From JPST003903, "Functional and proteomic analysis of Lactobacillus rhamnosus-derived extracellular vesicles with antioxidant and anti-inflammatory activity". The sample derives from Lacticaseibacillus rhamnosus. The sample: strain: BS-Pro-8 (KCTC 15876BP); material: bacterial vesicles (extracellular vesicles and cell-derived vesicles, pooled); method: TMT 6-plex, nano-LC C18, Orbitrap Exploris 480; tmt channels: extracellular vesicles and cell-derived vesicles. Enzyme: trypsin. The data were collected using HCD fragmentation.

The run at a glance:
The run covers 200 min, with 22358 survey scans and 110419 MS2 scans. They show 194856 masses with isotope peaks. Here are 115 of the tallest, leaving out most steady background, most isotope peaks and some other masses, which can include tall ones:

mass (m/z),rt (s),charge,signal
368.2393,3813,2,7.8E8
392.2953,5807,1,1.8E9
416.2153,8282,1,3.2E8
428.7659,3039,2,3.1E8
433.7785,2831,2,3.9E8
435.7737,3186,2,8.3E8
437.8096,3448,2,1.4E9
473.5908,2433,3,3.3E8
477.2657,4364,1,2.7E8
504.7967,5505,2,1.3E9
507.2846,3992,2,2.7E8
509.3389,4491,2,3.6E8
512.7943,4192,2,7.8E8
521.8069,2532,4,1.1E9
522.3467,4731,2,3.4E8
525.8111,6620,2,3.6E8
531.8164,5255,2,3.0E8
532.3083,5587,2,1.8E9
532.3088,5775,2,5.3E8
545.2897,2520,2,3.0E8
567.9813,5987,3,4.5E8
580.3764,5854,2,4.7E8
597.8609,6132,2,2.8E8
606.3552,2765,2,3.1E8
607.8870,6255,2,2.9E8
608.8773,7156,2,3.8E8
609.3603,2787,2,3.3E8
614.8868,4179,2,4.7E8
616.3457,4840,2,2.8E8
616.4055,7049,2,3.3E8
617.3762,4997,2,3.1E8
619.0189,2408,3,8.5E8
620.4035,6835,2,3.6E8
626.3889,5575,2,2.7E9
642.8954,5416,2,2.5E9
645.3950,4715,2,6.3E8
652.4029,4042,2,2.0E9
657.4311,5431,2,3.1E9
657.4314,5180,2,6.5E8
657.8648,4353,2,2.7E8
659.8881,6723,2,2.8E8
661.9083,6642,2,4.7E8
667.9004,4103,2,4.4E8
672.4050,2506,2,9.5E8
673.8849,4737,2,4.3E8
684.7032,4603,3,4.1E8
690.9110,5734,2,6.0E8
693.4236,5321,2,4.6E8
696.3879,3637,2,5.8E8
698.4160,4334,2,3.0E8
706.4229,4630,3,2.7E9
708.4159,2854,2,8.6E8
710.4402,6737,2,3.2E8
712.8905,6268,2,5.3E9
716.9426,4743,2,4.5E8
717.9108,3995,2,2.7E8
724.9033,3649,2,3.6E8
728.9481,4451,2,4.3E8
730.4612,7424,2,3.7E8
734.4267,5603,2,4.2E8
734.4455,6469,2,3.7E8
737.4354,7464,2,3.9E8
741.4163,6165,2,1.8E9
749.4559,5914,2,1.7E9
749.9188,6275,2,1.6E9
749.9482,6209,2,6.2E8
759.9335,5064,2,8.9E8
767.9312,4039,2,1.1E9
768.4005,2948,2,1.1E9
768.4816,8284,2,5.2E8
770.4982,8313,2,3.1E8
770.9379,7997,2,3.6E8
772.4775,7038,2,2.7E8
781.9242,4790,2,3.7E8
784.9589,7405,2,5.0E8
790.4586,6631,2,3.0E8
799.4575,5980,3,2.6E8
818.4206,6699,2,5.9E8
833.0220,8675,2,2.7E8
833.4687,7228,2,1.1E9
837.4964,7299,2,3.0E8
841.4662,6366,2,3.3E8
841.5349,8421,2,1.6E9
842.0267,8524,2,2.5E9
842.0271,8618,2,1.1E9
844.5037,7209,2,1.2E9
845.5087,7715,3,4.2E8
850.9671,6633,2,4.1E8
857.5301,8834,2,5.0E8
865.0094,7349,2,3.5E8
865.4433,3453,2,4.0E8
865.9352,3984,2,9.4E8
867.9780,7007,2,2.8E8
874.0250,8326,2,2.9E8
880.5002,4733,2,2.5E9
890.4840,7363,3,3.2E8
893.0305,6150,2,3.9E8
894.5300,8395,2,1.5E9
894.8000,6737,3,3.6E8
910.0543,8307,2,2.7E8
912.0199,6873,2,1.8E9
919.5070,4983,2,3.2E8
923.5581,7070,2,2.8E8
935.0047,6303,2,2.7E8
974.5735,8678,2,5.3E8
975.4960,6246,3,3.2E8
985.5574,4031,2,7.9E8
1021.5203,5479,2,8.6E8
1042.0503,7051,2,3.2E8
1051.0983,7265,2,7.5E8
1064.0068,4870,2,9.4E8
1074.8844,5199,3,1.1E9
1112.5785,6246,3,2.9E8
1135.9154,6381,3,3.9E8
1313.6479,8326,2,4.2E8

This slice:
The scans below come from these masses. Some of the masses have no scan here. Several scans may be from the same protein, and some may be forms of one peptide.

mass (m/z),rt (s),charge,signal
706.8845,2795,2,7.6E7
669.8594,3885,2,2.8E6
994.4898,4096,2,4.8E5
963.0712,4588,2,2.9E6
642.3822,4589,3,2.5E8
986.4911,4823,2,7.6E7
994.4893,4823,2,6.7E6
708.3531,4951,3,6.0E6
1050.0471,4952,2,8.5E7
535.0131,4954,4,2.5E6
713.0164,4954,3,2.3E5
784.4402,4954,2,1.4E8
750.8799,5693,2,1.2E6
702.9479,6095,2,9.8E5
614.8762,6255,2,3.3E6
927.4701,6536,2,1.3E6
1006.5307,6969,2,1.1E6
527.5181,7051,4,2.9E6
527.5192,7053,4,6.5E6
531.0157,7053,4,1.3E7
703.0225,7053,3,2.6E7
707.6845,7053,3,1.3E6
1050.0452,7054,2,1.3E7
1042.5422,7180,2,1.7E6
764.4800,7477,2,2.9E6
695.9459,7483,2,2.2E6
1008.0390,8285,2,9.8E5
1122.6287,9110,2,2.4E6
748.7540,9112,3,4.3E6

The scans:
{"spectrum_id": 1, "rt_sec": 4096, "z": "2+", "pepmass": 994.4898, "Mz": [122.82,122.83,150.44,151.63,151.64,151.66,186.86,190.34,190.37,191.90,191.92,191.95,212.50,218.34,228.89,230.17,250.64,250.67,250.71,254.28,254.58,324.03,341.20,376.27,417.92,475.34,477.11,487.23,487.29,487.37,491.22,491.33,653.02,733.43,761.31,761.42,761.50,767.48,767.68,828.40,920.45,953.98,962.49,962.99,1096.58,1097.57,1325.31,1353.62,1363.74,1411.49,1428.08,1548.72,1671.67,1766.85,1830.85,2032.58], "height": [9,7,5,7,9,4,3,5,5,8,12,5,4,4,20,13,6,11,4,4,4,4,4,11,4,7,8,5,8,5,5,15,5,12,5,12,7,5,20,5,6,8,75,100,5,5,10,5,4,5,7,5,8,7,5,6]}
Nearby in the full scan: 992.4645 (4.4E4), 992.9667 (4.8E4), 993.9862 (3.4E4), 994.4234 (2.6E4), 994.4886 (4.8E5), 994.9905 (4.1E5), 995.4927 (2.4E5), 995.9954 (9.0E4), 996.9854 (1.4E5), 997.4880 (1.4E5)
Rank 1: (+229.16)-SM(+15.99)QGQDFTDEEVK(+229.16)
P(correct): 90%
Competing matches: -
Protein: UPF0342 protein BWR10_08440 (BWR10_08440, A0A0D6UEF9)
Peak annotations: intact tag 230.17; y1 376.27; y2 475.34; y4 733.43; b6-CH4SO 828.40; p-CH4SO++ 962.49; p-CH4SO++ isotope 962.99; y7 1096.58

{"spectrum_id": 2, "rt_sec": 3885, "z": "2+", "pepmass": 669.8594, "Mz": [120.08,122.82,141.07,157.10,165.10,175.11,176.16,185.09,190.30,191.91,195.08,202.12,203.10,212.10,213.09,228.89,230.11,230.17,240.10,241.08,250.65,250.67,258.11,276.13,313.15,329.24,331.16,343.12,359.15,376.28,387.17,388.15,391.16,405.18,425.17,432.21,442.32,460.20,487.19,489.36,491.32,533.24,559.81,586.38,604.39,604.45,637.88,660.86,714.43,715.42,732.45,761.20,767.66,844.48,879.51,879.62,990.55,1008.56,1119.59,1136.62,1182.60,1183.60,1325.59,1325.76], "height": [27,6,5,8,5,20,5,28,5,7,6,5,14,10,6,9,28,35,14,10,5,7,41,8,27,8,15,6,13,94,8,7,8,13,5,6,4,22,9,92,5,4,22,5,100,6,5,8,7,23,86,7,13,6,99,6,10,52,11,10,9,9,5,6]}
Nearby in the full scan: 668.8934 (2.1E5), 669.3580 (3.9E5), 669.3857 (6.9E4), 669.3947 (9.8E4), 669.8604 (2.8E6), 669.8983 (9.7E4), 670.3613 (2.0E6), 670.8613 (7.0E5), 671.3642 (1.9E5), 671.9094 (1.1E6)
Rank 1: TTQEFQDLK(+229.16)
P(correct): 99%
Competing matches: -
Protein: UPF0342 protein BWR10_08440 (BWR10_08440, A0A0D6UEF9)
Peak annotations: imm. F 120.08; a2 175.11; b2-H2O 185.09; TQ-CO internal 202.12; b2 203.10; TQ-H2O internal 212.10; TQ internal 230.11; intact tag 230.17; QE-H2O internal 240.10; QE internal 258.11; FQ internal 276.13; b3-H2O 313.15; b3 331.16; TQE internal 359.15; y1 376.28; QEF-H2O internal 387.17; FQD internal 391.16; QEF internal 405.18; a4 432.21; b4 460.20; y2 489.36; QEFQ internal 533.24; y7-H2O++ 559.81; y3-H2O 586.38; y3 604.39; y4-H2O 714.43; y4-NH3 715.42; y4 732.45; y5 879.51; y6-H2O 990.55; y6 1008.56; y7-NH3 1119.59; y7 1136.62

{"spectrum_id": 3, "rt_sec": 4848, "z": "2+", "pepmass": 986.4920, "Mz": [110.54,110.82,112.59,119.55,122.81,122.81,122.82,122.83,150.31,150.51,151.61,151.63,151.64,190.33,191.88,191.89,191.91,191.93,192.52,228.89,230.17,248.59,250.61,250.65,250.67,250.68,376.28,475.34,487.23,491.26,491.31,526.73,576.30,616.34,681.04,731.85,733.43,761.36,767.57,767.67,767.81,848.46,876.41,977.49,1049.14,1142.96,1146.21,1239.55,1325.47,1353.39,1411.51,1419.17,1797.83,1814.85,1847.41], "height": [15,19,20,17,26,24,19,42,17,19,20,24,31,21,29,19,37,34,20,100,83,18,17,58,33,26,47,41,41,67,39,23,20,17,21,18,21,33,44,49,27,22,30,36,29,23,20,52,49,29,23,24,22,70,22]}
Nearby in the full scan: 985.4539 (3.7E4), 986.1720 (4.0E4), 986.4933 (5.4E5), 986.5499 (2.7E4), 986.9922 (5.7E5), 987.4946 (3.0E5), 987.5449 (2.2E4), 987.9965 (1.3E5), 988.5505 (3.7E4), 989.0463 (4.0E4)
Compared with scan 1, this peptide measures about 16.00 Da lighter. Shared peaks include scan 1's y1, y2 and y4.
Rank 1: (+229.16)-SMQGQDFTDEEVK(+229.16)
P(correct): 99%
Competing matches: -
Protein: UPF0342 protein BWR10_08440 (BWR10_08440, A0A0D6UEF9)
Peak annotations: intact tag 230.17; y1 376.28; y2 475.34; b3 576.30; y4 733.43; y5 848.46; b6 876.41; p-H2O++ 977.49; b9 1239.55

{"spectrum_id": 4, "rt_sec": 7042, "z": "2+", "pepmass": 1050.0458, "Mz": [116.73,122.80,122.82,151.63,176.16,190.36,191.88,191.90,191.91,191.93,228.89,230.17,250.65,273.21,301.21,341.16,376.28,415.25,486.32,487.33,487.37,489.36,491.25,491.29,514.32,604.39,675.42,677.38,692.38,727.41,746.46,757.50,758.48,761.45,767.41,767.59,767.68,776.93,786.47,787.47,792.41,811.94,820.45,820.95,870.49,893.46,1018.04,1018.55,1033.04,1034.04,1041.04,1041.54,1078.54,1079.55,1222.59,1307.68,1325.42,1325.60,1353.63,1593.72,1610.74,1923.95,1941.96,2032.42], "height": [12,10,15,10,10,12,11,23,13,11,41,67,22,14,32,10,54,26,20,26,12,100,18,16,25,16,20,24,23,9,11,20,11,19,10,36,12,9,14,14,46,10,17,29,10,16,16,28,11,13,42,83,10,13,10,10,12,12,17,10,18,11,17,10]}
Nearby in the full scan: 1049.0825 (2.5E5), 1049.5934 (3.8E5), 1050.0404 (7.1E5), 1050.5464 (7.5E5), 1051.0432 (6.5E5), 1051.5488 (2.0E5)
Rank 1: (+229.16)-ANVYDTANQM(+15.99)AADIK(+229.16)
P(correct): 99%
Competing matches: -
Protein: UPF0342 protein BWR10_08440 (BWR10_08440, A0A0D6UEF9)
Peak annotations: intact tag 230.17; a1 273.21; b1 301.21; y1 376.28; b2 415.25; a3 486.32; y2 489.36; b3 514.32; y3 604.39; y4 675.42; b4 677.38; y5 746.46; b5 792.41; b6 893.46; p-CH4SO++ 1018.04; p-CH4SO++ isotope 1018.55; p-H2O++ 1041.04; p-NH3++ 1041.54; b8 1078.54; b8 isotope 1079.55; y10 1307.68; b10 1353.63; b13 1610.74

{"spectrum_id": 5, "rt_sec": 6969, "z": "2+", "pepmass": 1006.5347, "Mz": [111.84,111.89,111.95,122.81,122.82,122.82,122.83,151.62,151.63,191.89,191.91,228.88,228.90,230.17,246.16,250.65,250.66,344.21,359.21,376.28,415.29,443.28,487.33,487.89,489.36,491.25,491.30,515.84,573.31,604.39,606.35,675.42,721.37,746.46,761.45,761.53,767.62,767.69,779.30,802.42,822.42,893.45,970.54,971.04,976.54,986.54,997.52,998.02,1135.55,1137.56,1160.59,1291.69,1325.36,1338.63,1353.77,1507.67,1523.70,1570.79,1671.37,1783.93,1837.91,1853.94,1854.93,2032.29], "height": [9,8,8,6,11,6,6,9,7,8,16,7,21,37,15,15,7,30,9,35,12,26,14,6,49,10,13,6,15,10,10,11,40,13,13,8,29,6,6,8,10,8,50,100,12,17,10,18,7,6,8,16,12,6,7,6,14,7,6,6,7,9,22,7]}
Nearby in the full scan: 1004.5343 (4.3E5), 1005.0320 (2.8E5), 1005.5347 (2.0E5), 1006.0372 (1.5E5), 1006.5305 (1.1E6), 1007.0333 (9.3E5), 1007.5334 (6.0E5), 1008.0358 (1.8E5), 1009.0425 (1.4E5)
Against scan 4, this peptide measures about 87.02 Da lighter. The peaks in common include that scan's y1, y2, y3, y4 and y5. Moved by the same mass: scan 4's b13 to 1523.70 (b12 here).
Rank 1: (+229.16)-NVYDTANQMAADIK(+229.16)
P(correct): 99%
Competing matches: -
Protein: UPF0342 protein BWR10_08440 (BWR10_08440, A0A0D6UEF9)
Peak annotations: intact tag 230.17; b1 344.21; y1 376.28; a2 415.29; b2 443.28; y2 489.36; y3 604.39; b3 606.35; y4 675.42; b4 721.37; y5 746.46; b5 822.42; b6 893.45; p-H2O++ 997.52; p-NH3++ 998.02; b8 1135.55; y10 1291.69; b12 1523.70

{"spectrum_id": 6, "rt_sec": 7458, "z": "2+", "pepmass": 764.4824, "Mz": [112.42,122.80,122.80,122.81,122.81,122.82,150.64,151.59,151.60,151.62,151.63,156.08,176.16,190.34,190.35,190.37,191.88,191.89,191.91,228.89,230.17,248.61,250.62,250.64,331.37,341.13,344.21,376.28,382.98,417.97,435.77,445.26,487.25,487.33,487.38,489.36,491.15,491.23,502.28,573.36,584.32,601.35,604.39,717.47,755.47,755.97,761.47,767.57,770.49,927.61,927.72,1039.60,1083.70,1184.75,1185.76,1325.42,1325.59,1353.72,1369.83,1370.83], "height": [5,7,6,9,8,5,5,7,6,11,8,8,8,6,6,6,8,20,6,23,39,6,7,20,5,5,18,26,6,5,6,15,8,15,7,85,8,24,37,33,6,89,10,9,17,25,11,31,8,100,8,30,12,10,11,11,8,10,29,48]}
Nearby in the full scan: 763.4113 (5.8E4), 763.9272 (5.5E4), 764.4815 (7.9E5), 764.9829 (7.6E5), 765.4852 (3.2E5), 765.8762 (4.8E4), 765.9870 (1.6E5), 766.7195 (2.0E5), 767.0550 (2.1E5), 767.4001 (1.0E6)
Rank 1: (+229.16)-NTGVPLLDIK(+229.16)
P(correct): 99%
Competing matches: -
Protein: 2,3,4,5-tetrahydropyridine-2,6-dicarboxylate N-acetyltransferase (dapD, A0AAP8LW53)
Peak annotations: intact tag 230.17; b1 344.21; y1 376.28; b2 445.26; y2 489.36; b3 502.28; a4 573.36; b4-NH3 584.32; b4 601.35; y3 604.39; y4 717.47; p-H2O++ 755.47; p-NH3++ 755.97; y6 927.61; b8 1039.60; y8 1083.70; y9 1184.75; y9 isotope 1185.76

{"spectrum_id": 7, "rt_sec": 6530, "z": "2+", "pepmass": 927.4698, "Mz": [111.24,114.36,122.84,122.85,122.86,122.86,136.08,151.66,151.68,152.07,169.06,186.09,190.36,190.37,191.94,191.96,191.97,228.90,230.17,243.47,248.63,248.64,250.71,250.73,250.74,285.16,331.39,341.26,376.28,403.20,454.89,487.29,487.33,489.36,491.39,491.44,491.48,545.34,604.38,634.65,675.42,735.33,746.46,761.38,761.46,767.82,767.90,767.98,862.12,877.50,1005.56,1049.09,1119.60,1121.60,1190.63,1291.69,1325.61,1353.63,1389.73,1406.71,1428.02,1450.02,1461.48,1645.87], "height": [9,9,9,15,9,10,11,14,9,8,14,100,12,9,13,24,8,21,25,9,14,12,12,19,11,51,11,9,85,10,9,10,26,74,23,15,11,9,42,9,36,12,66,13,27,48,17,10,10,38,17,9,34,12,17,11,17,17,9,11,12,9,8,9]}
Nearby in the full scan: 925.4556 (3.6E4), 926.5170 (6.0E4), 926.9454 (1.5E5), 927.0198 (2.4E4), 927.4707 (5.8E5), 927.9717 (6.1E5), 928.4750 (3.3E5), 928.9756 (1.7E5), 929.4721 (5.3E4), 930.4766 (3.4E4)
Against scan 5, the neutral mass is about 158.13 Da lighter. Shared peaks include scan 5's y1, y2, y3, y4, y5 and y10. Shifted by that mass: that scan's b1 to 186.09 (b2 here), b2 to 285.16 (b3 here), b6 to 735.33 (b7 here).
Rank 1: ANVYDTANQMAADIK(+229.16)
P(correct): 99%
Competing matches: -
Protein: UPF0342 protein BWR10_08440 (BWR10_08440, A0A0D6UEF9)
Peak annotations: imm. Y 136.08; b2-NH3 169.06; b2 186.09; intact tag 230.17; b3 285.16; y1 376.28; y2 489.36; y3 604.38; y4 675.42; b7 735.33; y5 746.46; y6 877.50; y7 1005.56; y8 1119.60; y9 1190.63; y10 1291.69; y11 1406.71

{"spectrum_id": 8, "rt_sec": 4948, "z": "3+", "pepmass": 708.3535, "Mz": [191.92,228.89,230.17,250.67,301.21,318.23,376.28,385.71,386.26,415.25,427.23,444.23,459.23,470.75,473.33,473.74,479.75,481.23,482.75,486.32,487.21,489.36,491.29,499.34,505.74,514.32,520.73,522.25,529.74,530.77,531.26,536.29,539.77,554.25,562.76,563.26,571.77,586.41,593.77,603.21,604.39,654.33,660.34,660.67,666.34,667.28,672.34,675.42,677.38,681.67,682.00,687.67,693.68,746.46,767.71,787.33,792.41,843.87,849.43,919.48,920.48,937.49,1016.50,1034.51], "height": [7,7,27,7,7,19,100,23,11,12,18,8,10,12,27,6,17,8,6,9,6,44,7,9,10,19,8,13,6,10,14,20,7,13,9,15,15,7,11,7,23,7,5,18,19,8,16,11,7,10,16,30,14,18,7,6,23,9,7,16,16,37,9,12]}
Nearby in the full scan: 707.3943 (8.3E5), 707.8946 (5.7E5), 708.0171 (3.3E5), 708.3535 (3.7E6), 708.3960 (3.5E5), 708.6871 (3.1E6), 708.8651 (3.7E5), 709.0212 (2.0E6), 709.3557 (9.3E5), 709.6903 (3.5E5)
Rank 1: no peptide assigned

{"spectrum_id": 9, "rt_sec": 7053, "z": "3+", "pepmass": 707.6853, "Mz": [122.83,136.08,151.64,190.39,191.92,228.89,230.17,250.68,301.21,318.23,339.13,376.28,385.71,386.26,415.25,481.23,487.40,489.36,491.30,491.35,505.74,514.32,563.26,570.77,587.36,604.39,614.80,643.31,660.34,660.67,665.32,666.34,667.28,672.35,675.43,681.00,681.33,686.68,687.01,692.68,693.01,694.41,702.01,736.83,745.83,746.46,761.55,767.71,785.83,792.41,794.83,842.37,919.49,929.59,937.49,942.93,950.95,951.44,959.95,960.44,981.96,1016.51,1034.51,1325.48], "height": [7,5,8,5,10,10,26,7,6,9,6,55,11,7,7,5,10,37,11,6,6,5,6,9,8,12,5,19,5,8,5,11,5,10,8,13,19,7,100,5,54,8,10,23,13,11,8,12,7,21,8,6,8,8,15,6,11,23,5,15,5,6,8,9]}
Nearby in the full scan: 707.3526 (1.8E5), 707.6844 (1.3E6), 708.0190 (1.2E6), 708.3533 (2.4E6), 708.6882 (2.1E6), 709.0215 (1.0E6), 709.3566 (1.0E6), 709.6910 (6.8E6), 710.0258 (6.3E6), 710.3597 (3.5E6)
Rank 1: not identified

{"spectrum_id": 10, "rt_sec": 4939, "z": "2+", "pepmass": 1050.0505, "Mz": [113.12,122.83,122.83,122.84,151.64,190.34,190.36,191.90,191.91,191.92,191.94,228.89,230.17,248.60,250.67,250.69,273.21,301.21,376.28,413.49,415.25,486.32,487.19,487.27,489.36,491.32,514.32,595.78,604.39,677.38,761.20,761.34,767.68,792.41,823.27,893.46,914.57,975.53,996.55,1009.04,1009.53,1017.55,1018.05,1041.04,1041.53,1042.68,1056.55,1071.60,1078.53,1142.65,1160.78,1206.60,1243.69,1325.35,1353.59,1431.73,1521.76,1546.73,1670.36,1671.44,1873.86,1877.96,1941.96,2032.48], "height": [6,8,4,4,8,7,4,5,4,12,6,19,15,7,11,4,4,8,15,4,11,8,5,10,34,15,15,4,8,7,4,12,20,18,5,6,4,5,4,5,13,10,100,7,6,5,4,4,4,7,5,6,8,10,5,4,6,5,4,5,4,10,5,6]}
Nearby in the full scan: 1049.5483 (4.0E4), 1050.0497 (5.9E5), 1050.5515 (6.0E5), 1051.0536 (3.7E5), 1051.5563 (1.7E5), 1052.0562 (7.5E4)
The same precursor as scan 4, but 35 min earlier. Shared peaks include that scan's b3, b4, b5, b6, b8, y1, y2 and y3.
Rank 1: (+229.16)-ANVYDTANQM(+15.99)AADIK(+229.16)
P(correct): 99%
Competing matches: -
Protein: UPF0342 protein BWR10_08440 (BWR10_08440, A0A0D6UEF9)
Peak annotations: intact tag 230.17; a1 273.21; b1 301.21; y1 376.28; b2 415.25; a3 486.32; y2 489.36; b3 514.32; y3 604.39; b4 677.38; b5 792.41; b6 893.46; p-CH4SO++ 1018.05; p-H2O++ 1041.04; p-NH3++ 1041.53; y8-CH4SO 1071.60; b8 1078.53; b9 1206.60; y10-CH4SO 1243.69; b13-CH4SO 1546.73

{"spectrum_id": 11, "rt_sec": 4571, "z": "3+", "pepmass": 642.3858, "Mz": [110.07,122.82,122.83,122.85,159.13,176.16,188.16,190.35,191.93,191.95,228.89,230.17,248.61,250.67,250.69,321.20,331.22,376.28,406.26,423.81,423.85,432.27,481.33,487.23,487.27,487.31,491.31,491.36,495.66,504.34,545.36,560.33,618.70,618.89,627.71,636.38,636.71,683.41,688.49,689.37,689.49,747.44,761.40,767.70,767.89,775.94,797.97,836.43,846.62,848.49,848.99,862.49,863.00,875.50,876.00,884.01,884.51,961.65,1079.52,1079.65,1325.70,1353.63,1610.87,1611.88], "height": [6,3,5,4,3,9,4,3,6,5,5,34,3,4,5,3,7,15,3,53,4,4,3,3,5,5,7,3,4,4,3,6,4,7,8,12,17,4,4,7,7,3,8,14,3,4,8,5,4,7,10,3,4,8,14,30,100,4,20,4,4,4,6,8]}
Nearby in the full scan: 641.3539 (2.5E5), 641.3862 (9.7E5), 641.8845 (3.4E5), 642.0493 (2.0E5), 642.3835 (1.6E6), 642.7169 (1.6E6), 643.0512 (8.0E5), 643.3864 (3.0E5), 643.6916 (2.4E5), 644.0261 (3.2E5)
Rank 1: (+229.16)-TTQEFQDLK(+229.16)K(+229.16)
P(correct): 99%
Competing matches: -
Protein: UPF0342 protein BWR10_08440 (BWR10_08440, A0A0D6UEF9)
Peak annotations: intact tag 230.17; b1 331.22; y1 376.28; y3++ 423.81; b2 432.27; y4++ 481.33; y5++ 545.36; b3 560.33; y6++ 618.89; p-H2O+++ 636.38; p-NH3+++ 636.71; y7++ 683.41; b4 689.37; y8++ 747.44; y9++ 797.97; b5 836.43; y3 846.62; y4 961.65; b7 1079.52

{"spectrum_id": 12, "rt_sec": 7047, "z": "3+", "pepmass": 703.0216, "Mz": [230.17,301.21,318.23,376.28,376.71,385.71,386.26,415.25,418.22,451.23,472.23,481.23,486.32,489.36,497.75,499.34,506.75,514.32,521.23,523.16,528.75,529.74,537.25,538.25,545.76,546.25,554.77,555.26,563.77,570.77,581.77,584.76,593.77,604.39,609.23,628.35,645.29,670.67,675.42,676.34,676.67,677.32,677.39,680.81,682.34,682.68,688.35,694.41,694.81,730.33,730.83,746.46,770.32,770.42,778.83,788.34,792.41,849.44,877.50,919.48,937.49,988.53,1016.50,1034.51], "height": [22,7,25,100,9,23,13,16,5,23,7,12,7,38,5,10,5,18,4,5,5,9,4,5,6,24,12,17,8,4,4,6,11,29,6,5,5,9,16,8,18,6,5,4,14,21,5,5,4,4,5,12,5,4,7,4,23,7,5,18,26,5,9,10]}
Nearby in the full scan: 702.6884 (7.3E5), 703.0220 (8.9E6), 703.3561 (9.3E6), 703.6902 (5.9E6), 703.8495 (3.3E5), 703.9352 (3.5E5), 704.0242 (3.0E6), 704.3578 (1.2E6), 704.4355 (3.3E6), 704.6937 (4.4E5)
Compared with scan 10, the neutral mass is about 7.96 Da heavier. Recurring here: that scan's b1, b2, b3, b4, b5, y1 and y2.
Rank 1: (+229.16)-ANVYDTANQMAADIK(+229.16) + an aluminium ion in place of three protons (+23.958 Da) (site open)
P(correct): 90%
Competing matches: -
Protein: UPF0342 protein BWR10_08440 (BWR10_08440, A0A0D6UEF9)
Peak annotations: intact tag 230.17; b1 301.21; y1 376.28; y5-H2O++ 376.71; y5++ 385.71; b2 415.25; y6++ 451.23; a3 486.32; y2 489.36; y7-NH3++ 506.75; b3 514.32; y8-NH3++ 563.77; y3 628.35; b4 677.39; y5 770.42; b5 792.41

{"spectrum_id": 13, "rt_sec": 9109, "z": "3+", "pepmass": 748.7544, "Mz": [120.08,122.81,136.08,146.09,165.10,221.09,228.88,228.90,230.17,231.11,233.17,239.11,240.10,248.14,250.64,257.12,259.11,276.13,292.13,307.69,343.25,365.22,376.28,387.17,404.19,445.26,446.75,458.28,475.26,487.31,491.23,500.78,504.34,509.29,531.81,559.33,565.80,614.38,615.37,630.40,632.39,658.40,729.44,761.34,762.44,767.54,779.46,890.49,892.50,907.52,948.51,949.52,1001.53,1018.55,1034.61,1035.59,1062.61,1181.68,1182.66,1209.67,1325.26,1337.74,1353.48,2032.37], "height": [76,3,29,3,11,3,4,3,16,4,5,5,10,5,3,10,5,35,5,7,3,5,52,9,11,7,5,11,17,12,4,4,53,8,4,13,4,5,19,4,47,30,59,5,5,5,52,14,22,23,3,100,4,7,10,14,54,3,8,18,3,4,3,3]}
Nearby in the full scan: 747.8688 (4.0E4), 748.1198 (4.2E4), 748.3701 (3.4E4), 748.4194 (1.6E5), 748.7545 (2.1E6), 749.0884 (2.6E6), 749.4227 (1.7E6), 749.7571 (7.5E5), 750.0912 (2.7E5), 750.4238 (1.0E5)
Rank 1: (+229.16)-LDTVAYGLFQQFQQK(+229.16)
P(correct): 99%
Competing matches: -
Protein: UPF0342 protein BWR10_08440 (BWR10_08440, A0A0D6UEF9)
Peak annotations: imm. F 120.08; imm. Y 136.08; YG internal 221.09; intact tag 230.17; FQ-CO internal 248.14; QQ internal 257.12; FQ internal 276.13; AYG internal 292.13; b1 343.25; y1 376.28; FQQ internal 404.19; b2 458.28; y2-NH3 487.31; y2 504.34; b3 559.33; y3-H2O 614.38; y3-NH3 615.37; a4 630.40; y3 632.39; b4 658.40; b5 729.44; y4-NH3 762.44; y4 779.46; y5-NH3 890.49; b6 892.50; y5 907.52; b7 949.52; y6-NH3 1018.55; a8 1034.61; y6 1035.59; b8 1062.61; a9 1181.68; y7 1182.66; b9 1209.67; b10 1337.74

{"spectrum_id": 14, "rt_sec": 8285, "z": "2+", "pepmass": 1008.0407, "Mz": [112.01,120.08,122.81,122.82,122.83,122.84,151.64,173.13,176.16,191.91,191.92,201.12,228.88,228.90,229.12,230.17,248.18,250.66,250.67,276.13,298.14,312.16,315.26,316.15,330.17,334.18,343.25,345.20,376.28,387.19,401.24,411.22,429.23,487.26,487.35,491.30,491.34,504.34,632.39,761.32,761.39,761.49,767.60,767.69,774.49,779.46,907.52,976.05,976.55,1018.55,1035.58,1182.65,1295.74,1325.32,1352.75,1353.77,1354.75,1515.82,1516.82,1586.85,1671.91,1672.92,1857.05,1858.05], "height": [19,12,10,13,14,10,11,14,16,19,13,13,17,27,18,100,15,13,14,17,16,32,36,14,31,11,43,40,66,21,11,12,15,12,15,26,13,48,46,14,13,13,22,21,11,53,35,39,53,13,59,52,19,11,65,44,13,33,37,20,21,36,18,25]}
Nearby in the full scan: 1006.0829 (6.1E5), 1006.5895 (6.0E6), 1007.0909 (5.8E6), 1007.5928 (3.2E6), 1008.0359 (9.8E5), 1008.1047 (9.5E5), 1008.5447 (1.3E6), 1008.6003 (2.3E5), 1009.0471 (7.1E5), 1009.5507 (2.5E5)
Compared with scan 13, this peptide measures about 229.17 Da lighter. The peaks in common include scan 13's y1, y2, y3, y4, y5, y6 and y7. Moved by the same mass: that scan's b4 to 429.23.
Rank 1: LDTVAYGLFQQFQQK(+229.16)
P(correct): 99%
Competing matches: -
Protein: UPF0342 protein BWR10_08440 (BWR10_08440, A0A0D6UEF9)
Peak annotations: imm. F 120.08; a2 201.12; b2 229.12; intact tag 230.17; DTV-H2O internal 298.14; b3-H2O 312.16; DTV internal 316.15; b3 330.17; VAY internal 334.18; y1 376.28; DTVA internal 387.19; a4 401.24; b4-H2O 411.22; b4 429.23; y2 504.34; y3 632.39; y4 779.46; y5 907.52; y6-NH3 1018.55; y6 1035.58; y7 1182.65; y8 1295.74; y9 1352.75; y10 1515.82; y10 isotope 1516.82; y11 1586.85

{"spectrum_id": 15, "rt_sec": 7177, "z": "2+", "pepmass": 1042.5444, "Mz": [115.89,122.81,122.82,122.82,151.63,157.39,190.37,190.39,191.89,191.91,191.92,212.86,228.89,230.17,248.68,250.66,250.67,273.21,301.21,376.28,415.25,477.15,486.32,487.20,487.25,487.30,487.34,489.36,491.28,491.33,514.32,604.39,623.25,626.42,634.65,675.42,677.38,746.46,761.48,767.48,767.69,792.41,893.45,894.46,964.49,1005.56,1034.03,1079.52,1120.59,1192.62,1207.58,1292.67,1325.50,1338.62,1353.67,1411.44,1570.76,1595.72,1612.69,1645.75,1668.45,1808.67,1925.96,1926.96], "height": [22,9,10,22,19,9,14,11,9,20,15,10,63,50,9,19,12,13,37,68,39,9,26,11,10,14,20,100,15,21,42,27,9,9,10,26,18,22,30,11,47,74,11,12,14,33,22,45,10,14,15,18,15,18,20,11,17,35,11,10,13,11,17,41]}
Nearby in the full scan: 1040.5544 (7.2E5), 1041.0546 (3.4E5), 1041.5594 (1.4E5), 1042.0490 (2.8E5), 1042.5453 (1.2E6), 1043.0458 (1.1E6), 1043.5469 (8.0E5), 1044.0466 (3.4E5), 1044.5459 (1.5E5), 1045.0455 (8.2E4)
Relative to scan 7, the neutral mass is about 230.15 Da heavier. Shared peaks include that scan's y1, y2, y3, y4, y5 and y7.
Rank 1: (+229.16)-ANVYDTAN(+0.98)QMAADIK(+229.16)
P(correct): 99%
Competing matches: -
Protein: UPF0342 protein BWR10_08440 (BWR10_08440, A0A0D6UEF9)
Peak annotations: intact tag 230.17; a1 273.21; b1 301.21; y1 376.28; b2 415.25; a3 486.32; y2 489.36; b3 514.32; y3 604.39; y4 675.42; b4 677.38; y5 746.46; b5 792.41; b6 893.45; b6 isotope 894.46; b7 964.49; y7 1005.56; p-NH3++ 1034.03; b8 1079.52; y8 1120.59; b9 1207.58; y10 1292.67; b10 1338.62; y12 1570.76; b13 1595.72

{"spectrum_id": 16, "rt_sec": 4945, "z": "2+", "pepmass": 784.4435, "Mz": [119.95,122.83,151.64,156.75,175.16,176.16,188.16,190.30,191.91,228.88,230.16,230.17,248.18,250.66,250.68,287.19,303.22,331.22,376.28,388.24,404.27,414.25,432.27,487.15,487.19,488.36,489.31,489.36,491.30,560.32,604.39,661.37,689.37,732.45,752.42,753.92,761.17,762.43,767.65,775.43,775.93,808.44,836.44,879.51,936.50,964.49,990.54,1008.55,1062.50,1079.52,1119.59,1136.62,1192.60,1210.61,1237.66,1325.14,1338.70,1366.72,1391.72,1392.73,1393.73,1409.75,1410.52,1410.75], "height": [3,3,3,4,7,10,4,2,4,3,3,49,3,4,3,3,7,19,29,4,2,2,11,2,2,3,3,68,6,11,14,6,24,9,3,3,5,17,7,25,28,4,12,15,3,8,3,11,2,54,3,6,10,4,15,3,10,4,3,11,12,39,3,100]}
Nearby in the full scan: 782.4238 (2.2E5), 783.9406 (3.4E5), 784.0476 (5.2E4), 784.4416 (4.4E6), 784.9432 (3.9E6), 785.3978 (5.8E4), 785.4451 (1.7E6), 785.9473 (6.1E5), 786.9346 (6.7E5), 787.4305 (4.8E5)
Relative to scan 2, this peptide measures about 229.17 Da heavier. Shared peaks include scan 2's y1, y2, y3, y4, y5, y6 and y7. Shifted by that mass: scan 2's b2 to 432.27, b3 to 560.32, b4 to 689.37.
Rank 1: (+229.16)-TTQEFQDLK(+229.16)
P(correct): 99%
Competing matches: -
Protein: UPF0342 protein BWR10_08440 (BWR10_08440, A0A0D6UEF9)
Peak annotations: intact tag 230.17; a1 303.22; b1 331.22; y1 376.28; a2 404.27; b2-H2O 414.25; b2 432.27; y2 489.36; b3 560.32; y3 604.39; a4 661.37; b4 689.37; y4 732.45; p-H2O++ 775.43; p-NH3++ 775.93; a5 808.44; b5 836.44; y5 879.51; a6 936.50; b6 964.49; y6-H2O 990.54; y6 1008.55; b7-NH3 1062.50; b7 1079.52; y7-NH3 1119.59; y7 1136.62; b8 1192.60; y8 1237.66

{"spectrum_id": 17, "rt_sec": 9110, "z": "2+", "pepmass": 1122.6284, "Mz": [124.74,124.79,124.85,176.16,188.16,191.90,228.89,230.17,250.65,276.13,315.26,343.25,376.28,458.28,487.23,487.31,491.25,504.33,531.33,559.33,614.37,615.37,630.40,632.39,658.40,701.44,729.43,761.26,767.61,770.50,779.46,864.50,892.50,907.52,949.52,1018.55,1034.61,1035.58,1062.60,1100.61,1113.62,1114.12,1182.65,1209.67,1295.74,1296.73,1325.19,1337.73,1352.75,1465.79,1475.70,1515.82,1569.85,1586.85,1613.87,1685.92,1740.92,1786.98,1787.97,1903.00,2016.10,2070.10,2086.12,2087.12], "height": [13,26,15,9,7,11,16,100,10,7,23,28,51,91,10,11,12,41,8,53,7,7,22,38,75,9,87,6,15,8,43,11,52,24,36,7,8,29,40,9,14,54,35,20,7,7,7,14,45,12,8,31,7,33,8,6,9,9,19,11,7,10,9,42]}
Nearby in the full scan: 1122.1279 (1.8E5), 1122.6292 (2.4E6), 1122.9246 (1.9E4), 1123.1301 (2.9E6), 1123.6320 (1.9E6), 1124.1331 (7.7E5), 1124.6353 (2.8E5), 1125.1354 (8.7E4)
The same neutral mass as scan 13, at another charge and at about the same time. Shared peaks include that scan's b10, y1, y2, y3, y4, y5, y6 and y7.
Rank 1: (+229.16)-LDTVAYGLFQQFQQK(+229.16)
P(correct): 99%
Competing matches: -
Protein: UPF0342 protein BWR10_08440 (BWR10_08440, A0A0D6UEF9)
Peak annotations: intact tag 230.17; FQ internal 276.13; a1 315.26; b1 343.25; y1 376.28; b2 458.28; y2-NH3 487.31; y2 504.33; a3 531.33; b3 559.33; y3-NH3 615.37; a4 630.40; y3 632.39; b4 658.40; a5 701.44; b5 729.43; y4 779.46; a6 864.50; b6 892.50; y5 907.52; b7 949.52; y6-NH3 1018.55; a8 1034.61; y6 1035.58; b8 1062.60; p-H2O++ 1113.62; p-NH3++ 1114.12; y7 1182.65; b9 1209.67; y8 1295.74; y8 isotope 1296.73; b10 1337.73; y9 1352.75; b11 1465.79; y10 1515.82; y11 1586.85; y12 1685.92; b13 1740.92; y13 1786.98; y13 isotope 1787.97

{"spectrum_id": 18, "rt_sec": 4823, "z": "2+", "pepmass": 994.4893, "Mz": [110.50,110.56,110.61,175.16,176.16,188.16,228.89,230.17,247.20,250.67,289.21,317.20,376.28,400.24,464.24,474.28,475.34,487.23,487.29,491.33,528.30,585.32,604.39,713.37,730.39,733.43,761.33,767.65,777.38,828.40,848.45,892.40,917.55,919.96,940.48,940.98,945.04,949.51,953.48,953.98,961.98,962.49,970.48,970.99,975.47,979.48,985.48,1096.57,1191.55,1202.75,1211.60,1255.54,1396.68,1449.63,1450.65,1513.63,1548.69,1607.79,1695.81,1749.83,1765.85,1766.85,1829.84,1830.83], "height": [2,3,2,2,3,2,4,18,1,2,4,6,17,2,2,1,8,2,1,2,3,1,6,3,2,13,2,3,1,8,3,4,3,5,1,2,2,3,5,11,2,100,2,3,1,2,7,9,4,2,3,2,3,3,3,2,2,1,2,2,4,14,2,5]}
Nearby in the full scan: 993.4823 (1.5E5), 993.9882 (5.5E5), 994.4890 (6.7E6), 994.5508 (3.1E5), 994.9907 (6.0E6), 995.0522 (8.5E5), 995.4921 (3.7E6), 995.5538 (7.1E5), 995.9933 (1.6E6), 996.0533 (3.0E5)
Same precursor as scan 1, but 12 min later. Recurring here: scan 1's y1, y2, y4 and y7.
Rank 1: (+229.16)-SM(+15.99)QGQDFTDEEVK(+229.16)
P(correct): 99%
Competing matches: -
Protein: UPF0342 protein BWR10_08440 (BWR10_08440, A0A0D6UEF9)
Peak annotations: intact tag 230.17; a1 289.21; b1 317.20; y1 376.28; b2-CH4SO 400.24; b2 464.24; y2 475.34; b3-CH4SO 528.30; b4-CH4SO 585.32; y3 604.39; b5-CH4SO 713.37; y4 733.43; b5 777.38; b6-CH4SO 828.40; y5 848.45; b6 892.40; y6 949.51; p-CH4SO++ 962.49; b7-CH4SO 975.47; p-H2O++ 985.48; y7 1096.57; b9-CH4SO 1191.55; y8 1211.60; b9 1255.54; y10 1396.68; b11-CH4SO 1449.63; b11 1513.63; b12-CH4SO 1548.69

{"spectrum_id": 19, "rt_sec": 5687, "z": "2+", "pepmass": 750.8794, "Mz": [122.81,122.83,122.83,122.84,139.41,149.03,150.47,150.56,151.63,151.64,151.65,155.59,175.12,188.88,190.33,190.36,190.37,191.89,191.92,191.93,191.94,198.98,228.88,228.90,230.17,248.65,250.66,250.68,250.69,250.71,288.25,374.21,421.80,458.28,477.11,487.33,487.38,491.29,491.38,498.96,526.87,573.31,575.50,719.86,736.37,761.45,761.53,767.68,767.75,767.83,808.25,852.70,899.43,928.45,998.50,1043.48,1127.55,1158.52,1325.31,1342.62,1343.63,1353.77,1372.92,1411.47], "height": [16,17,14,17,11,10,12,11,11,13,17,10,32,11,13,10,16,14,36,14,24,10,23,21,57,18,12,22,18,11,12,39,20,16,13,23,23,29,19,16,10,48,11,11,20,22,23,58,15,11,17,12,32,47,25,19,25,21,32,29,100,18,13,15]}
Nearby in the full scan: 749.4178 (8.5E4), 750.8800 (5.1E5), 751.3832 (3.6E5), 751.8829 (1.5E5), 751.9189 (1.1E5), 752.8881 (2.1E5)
Rank 1: (+229.16)-LDDYYVEAAGR
P(correct): 99%
Competing matches: -
Protein: 2,3,4,5-tetrahydropyridine-2,6-dicarboxylate N-acetyltransferase (dapD, A0AAP8LW53)
Peak annotations: y1 175.12; intact tag 230.17; y4 374.21; b2 458.28; b3 573.31; b4 736.37; b5 899.43; y8 928.45; b6 998.50; y9 1043.48; b7 1127.55; y10 1158.52

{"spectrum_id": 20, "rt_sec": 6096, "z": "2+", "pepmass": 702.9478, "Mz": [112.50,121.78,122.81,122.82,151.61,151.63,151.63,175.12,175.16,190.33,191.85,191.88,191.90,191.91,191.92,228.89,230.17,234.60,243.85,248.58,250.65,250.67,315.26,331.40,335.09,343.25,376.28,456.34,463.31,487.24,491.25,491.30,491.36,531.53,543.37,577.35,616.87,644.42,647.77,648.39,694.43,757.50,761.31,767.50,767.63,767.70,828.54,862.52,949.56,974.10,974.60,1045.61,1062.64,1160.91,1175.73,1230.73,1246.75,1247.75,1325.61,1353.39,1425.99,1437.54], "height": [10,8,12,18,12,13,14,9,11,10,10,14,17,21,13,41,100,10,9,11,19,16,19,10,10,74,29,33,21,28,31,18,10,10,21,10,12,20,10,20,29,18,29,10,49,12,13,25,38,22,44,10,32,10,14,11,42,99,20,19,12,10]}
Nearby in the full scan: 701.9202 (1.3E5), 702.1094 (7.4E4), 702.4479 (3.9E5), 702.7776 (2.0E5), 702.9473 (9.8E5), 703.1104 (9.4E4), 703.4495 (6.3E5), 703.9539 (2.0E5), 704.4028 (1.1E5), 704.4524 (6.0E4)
Rank 1: (+229.16)-IISTIANSK(+229.16)
P(correct): 99%
Competing matches: -
Protein: 2,3,4,5-tetrahydropyridine-2,6-dicarboxylate N-acetyltransferase (dapD, A0AAP8LW53)
Peak annotations: intact tag 230.17; a1 315.26; b1 343.25; y1 376.28; b2 456.34; y2 463.31; b3 543.37; y3 577.35; b4 644.42; y4 648.39; p-NH3++ 694.43; b5 757.50; b6 828.54; y6 862.52; y7 949.56; y8-NH3 1045.61; y8 1062.64

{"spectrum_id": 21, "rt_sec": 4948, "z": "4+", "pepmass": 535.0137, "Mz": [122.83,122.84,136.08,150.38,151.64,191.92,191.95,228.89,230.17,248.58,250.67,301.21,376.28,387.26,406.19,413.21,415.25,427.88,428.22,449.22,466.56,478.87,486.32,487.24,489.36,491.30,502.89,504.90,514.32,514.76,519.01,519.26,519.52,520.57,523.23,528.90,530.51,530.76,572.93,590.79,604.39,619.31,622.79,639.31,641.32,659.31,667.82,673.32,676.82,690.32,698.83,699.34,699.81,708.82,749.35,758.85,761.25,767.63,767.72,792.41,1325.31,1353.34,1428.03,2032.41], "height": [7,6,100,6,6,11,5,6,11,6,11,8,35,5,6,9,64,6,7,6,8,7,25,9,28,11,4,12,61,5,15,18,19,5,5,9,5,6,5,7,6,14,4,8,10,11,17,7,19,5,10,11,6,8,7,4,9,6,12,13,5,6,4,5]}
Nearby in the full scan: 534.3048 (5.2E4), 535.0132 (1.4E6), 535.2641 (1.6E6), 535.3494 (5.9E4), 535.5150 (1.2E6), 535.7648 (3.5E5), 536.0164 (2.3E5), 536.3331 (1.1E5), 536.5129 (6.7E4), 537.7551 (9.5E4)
Against scan 10, this peptide measures about 37.94 Da heavier. Recurring here: scan 10's b1, b2, b3, b5, y1 and y2.
Rank 1: (+229.16)-ANVYDTANQM(+15.99)AADIK(+229.16) plus a calcium ion in place of two protons (+37.947 Da), site not determined
P(correct): 90%
Competing matches: -
Protein: UPF0342 protein BWR10_08440 (BWR10_08440, A0A0D6UEF9)
Peak annotations: imm. Y 136.08; intact tag 230.17; b1 301.21; y1 376.28; a2 387.26; b2 415.25; a3 486.32; y2 489.36; b3 514.32; p-CH4SO++++ 519.01; p-CH4SO++++ isotope 519.26; p-CH4SO++++ 2nd isotope 519.52; p-H2O++++ 530.51; p-NH3++++ 530.76; y10-CH4SO++ 641.32; y10++ 673.32; b5 792.41

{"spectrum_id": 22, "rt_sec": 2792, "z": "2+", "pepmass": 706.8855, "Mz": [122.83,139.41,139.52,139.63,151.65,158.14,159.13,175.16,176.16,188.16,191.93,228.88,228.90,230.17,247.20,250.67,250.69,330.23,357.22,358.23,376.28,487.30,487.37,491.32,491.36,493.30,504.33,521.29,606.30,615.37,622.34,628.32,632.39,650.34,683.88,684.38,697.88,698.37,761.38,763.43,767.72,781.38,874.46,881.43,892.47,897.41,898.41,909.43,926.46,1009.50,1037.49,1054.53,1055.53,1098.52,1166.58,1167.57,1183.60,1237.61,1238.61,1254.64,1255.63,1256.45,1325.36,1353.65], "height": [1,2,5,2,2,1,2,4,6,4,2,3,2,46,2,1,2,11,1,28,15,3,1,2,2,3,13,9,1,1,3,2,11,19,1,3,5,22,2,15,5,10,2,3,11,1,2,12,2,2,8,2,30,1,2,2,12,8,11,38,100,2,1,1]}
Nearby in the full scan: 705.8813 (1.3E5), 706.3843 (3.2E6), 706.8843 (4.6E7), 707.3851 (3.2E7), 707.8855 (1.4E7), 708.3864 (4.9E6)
Rank 1: (+229.16)-QYEMQQK(+229.16)
P(correct): 99%
Competing matches: -
Protein: UPF0342 protein BWR10_08440 (BWR10_08440, A0A0D6UEF9)
Peak annotations: intact tag 230.17; a1 330.23; b1 358.23; y1 376.28; a2 493.30; y2 504.33; b2 521.29; y3-NH3 615.37; a3 622.34; y3 632.39; b3 650.34; p-H2O++ 697.88; p-NH3++ 698.37; y4 763.43; b4 781.38; y5-H2O 874.46; y5 892.47; b5 909.43; a6 1009.50; b6 1037.49; y6 1055.53

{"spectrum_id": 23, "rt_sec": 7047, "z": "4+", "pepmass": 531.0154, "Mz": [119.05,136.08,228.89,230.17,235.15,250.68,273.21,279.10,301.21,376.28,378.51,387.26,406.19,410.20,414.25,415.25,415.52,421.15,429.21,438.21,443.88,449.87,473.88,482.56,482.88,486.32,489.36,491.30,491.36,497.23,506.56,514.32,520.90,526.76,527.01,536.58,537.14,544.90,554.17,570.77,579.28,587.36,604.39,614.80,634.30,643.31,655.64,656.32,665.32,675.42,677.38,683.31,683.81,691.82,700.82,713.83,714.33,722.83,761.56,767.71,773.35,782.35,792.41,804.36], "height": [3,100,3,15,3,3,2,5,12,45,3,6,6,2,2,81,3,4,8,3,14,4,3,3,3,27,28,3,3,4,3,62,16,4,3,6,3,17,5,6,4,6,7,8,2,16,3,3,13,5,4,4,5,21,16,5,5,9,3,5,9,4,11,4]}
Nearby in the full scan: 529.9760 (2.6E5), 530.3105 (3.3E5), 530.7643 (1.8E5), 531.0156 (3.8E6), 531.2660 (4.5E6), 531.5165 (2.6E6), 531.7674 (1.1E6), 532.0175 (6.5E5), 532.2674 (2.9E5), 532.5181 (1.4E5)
Rank 1: no reliable match

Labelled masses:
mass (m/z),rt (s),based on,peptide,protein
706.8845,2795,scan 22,(+229.16)-QYEMQQK(+229.16),UPF0342 protein BWR10_08440 (A0A0D6UEF9)
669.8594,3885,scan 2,TTQEFQDLK(+229.16),UPF0342 protein BWR10_08440 (A0A0D6UEF9)
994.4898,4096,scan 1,(+229.16)-SM(+15.99)QGQDFTDEEVK(+229.16),UPF0342 protein BWR10_08440 (A0A0D6UEF9)
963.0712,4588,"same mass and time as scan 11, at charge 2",(+229.16)-TTQEFQDLK(+229.16)K(+229.16),UPF0342 protein BWR10_08440 (A0A0D6UEF9)
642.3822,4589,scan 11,(+229.16)-TTQEFQDLK(+229.16)K(+229.16),UPF0342 protein BWR10_08440 (A0A0D6UEF9)
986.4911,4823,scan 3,(+229.16)-SMQGQDFTDEEVK(+229.16),UPF0342 protein BWR10_08440 (A0A0D6UEF9)
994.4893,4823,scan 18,(+229.16)-SM(+15.99)QGQDFTDEEVK(+229.16),UPF0342 protein BWR10_08440 (A0A0D6UEF9)
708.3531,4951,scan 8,unassigned,-
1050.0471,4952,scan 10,(+229.16)-ANVYDTANQM(+15.99)AADIK(+229.16),UPF0342 protein BWR10_08440 (A0A0D6UEF9)
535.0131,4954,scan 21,"(+229.16)-ANVYDTANQM(+15.99)AADIK(+229.16), carrying a calcium ion in place of two protons (+37.947 Da) at an undetermined site",UPF0342 protein BWR10_08440 (A0A0D6UEF9)
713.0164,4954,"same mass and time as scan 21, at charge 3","(+229.16)-ANVYDTANQM(+15.99)AADIK(+229.16), carrying a calcium ion in place of two protons (+37.947 Da) at an undetermined site",UPF0342 protein BWR10_08440 (A0A0D6UEF9)
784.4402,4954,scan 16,(+229.16)-TTQEFQDLK(+229.16),UPF0342 protein BWR10_08440 (A0A0D6UEF9)
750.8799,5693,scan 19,(+229.16)-LDDYYVEAAGR,dapD
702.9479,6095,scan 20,(+229.16)-IISTIANSK(+229.16),dapD
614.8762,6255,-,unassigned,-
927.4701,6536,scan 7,ANVYDTANQMAADIK(+229.16),UPF0342 protein BWR10_08440 (A0A0D6UEF9)
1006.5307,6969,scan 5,(+229.16)-NVYDTANQMAADIK(+229.16),UPF0342 protein BWR10_08440 (A0A0D6UEF9)
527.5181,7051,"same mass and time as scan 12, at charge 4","(+229.16)-ANVYDTANQMAADIK(+229.16) plus an aluminium ion in place of three protons (+23.958 Da), site not determined",UPF0342 protein BWR10_08440 (A0A0D6UEF9)
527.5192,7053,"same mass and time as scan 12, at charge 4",(+229.16)-ANVYDTANQMAADIK(+229.16) with an aluminium ion in place of three protons (+23.958 Da) (unlocalised),UPF0342 protein BWR10_08440 (A0A0D6UEF9)
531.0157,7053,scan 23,unassigned,-
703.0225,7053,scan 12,"(+229.16)-ANVYDTANQMAADIK(+229.16) plus an aluminium ion in place of three protons (+23.958 Da), site not determined",UPF0342 protein BWR10_08440 (A0A0D6UEF9)
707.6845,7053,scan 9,unassigned,-
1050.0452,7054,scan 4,(+229.16)-ANVYDTANQM(+15.99)AADIK(+229.16),UPF0342 protein BWR10_08440 (A0A0D6UEF9)
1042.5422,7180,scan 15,(+229.16)-ANVYDTAN(+0.98)QMAADIK(+229.16),UPF0342 protein BWR10_08440 (A0A0D6UEF9)
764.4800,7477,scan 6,(+229.16)-NTGVPLLDIK(+229.16),dapD
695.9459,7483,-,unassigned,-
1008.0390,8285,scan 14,LDTVAYGLFQQFQQK(+229.16),UPF0342 protein BWR10_08440 (A0A0D6UEF9)
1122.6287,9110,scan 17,(+229.16)-LDTVAYGLFQQFQQK(+229.16),UPF0342 protein BWR10_08440 (A0A0D6UEF9)
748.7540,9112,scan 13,(+229.16)-LDTVAYGLFQQFQQK(+229.16),UPF0342 protein BWR10_08440 (A0A0D6UEF9)

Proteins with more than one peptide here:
- Scans 1, 2, 3, 4, 5, 7, 10, 11, 12, 13, 14, 15, 16, 17, 18, 21 and 22: 7 peptides of UPF0342 protein BWR10_08440 (BWR10_08440, A0A0D6UEF9). These scans cover residues 2-26 and 33-67 of its 115 residues.
- Scans 6, 19 and 20: 3 peptides of 2,3,4,5-tetrahydropyridine-2,6-dicarboxylate N-acetyltransferase (dapD, A0AAP8LW53). These scans cover residues 9-17 and 66-86 of its 234 residues.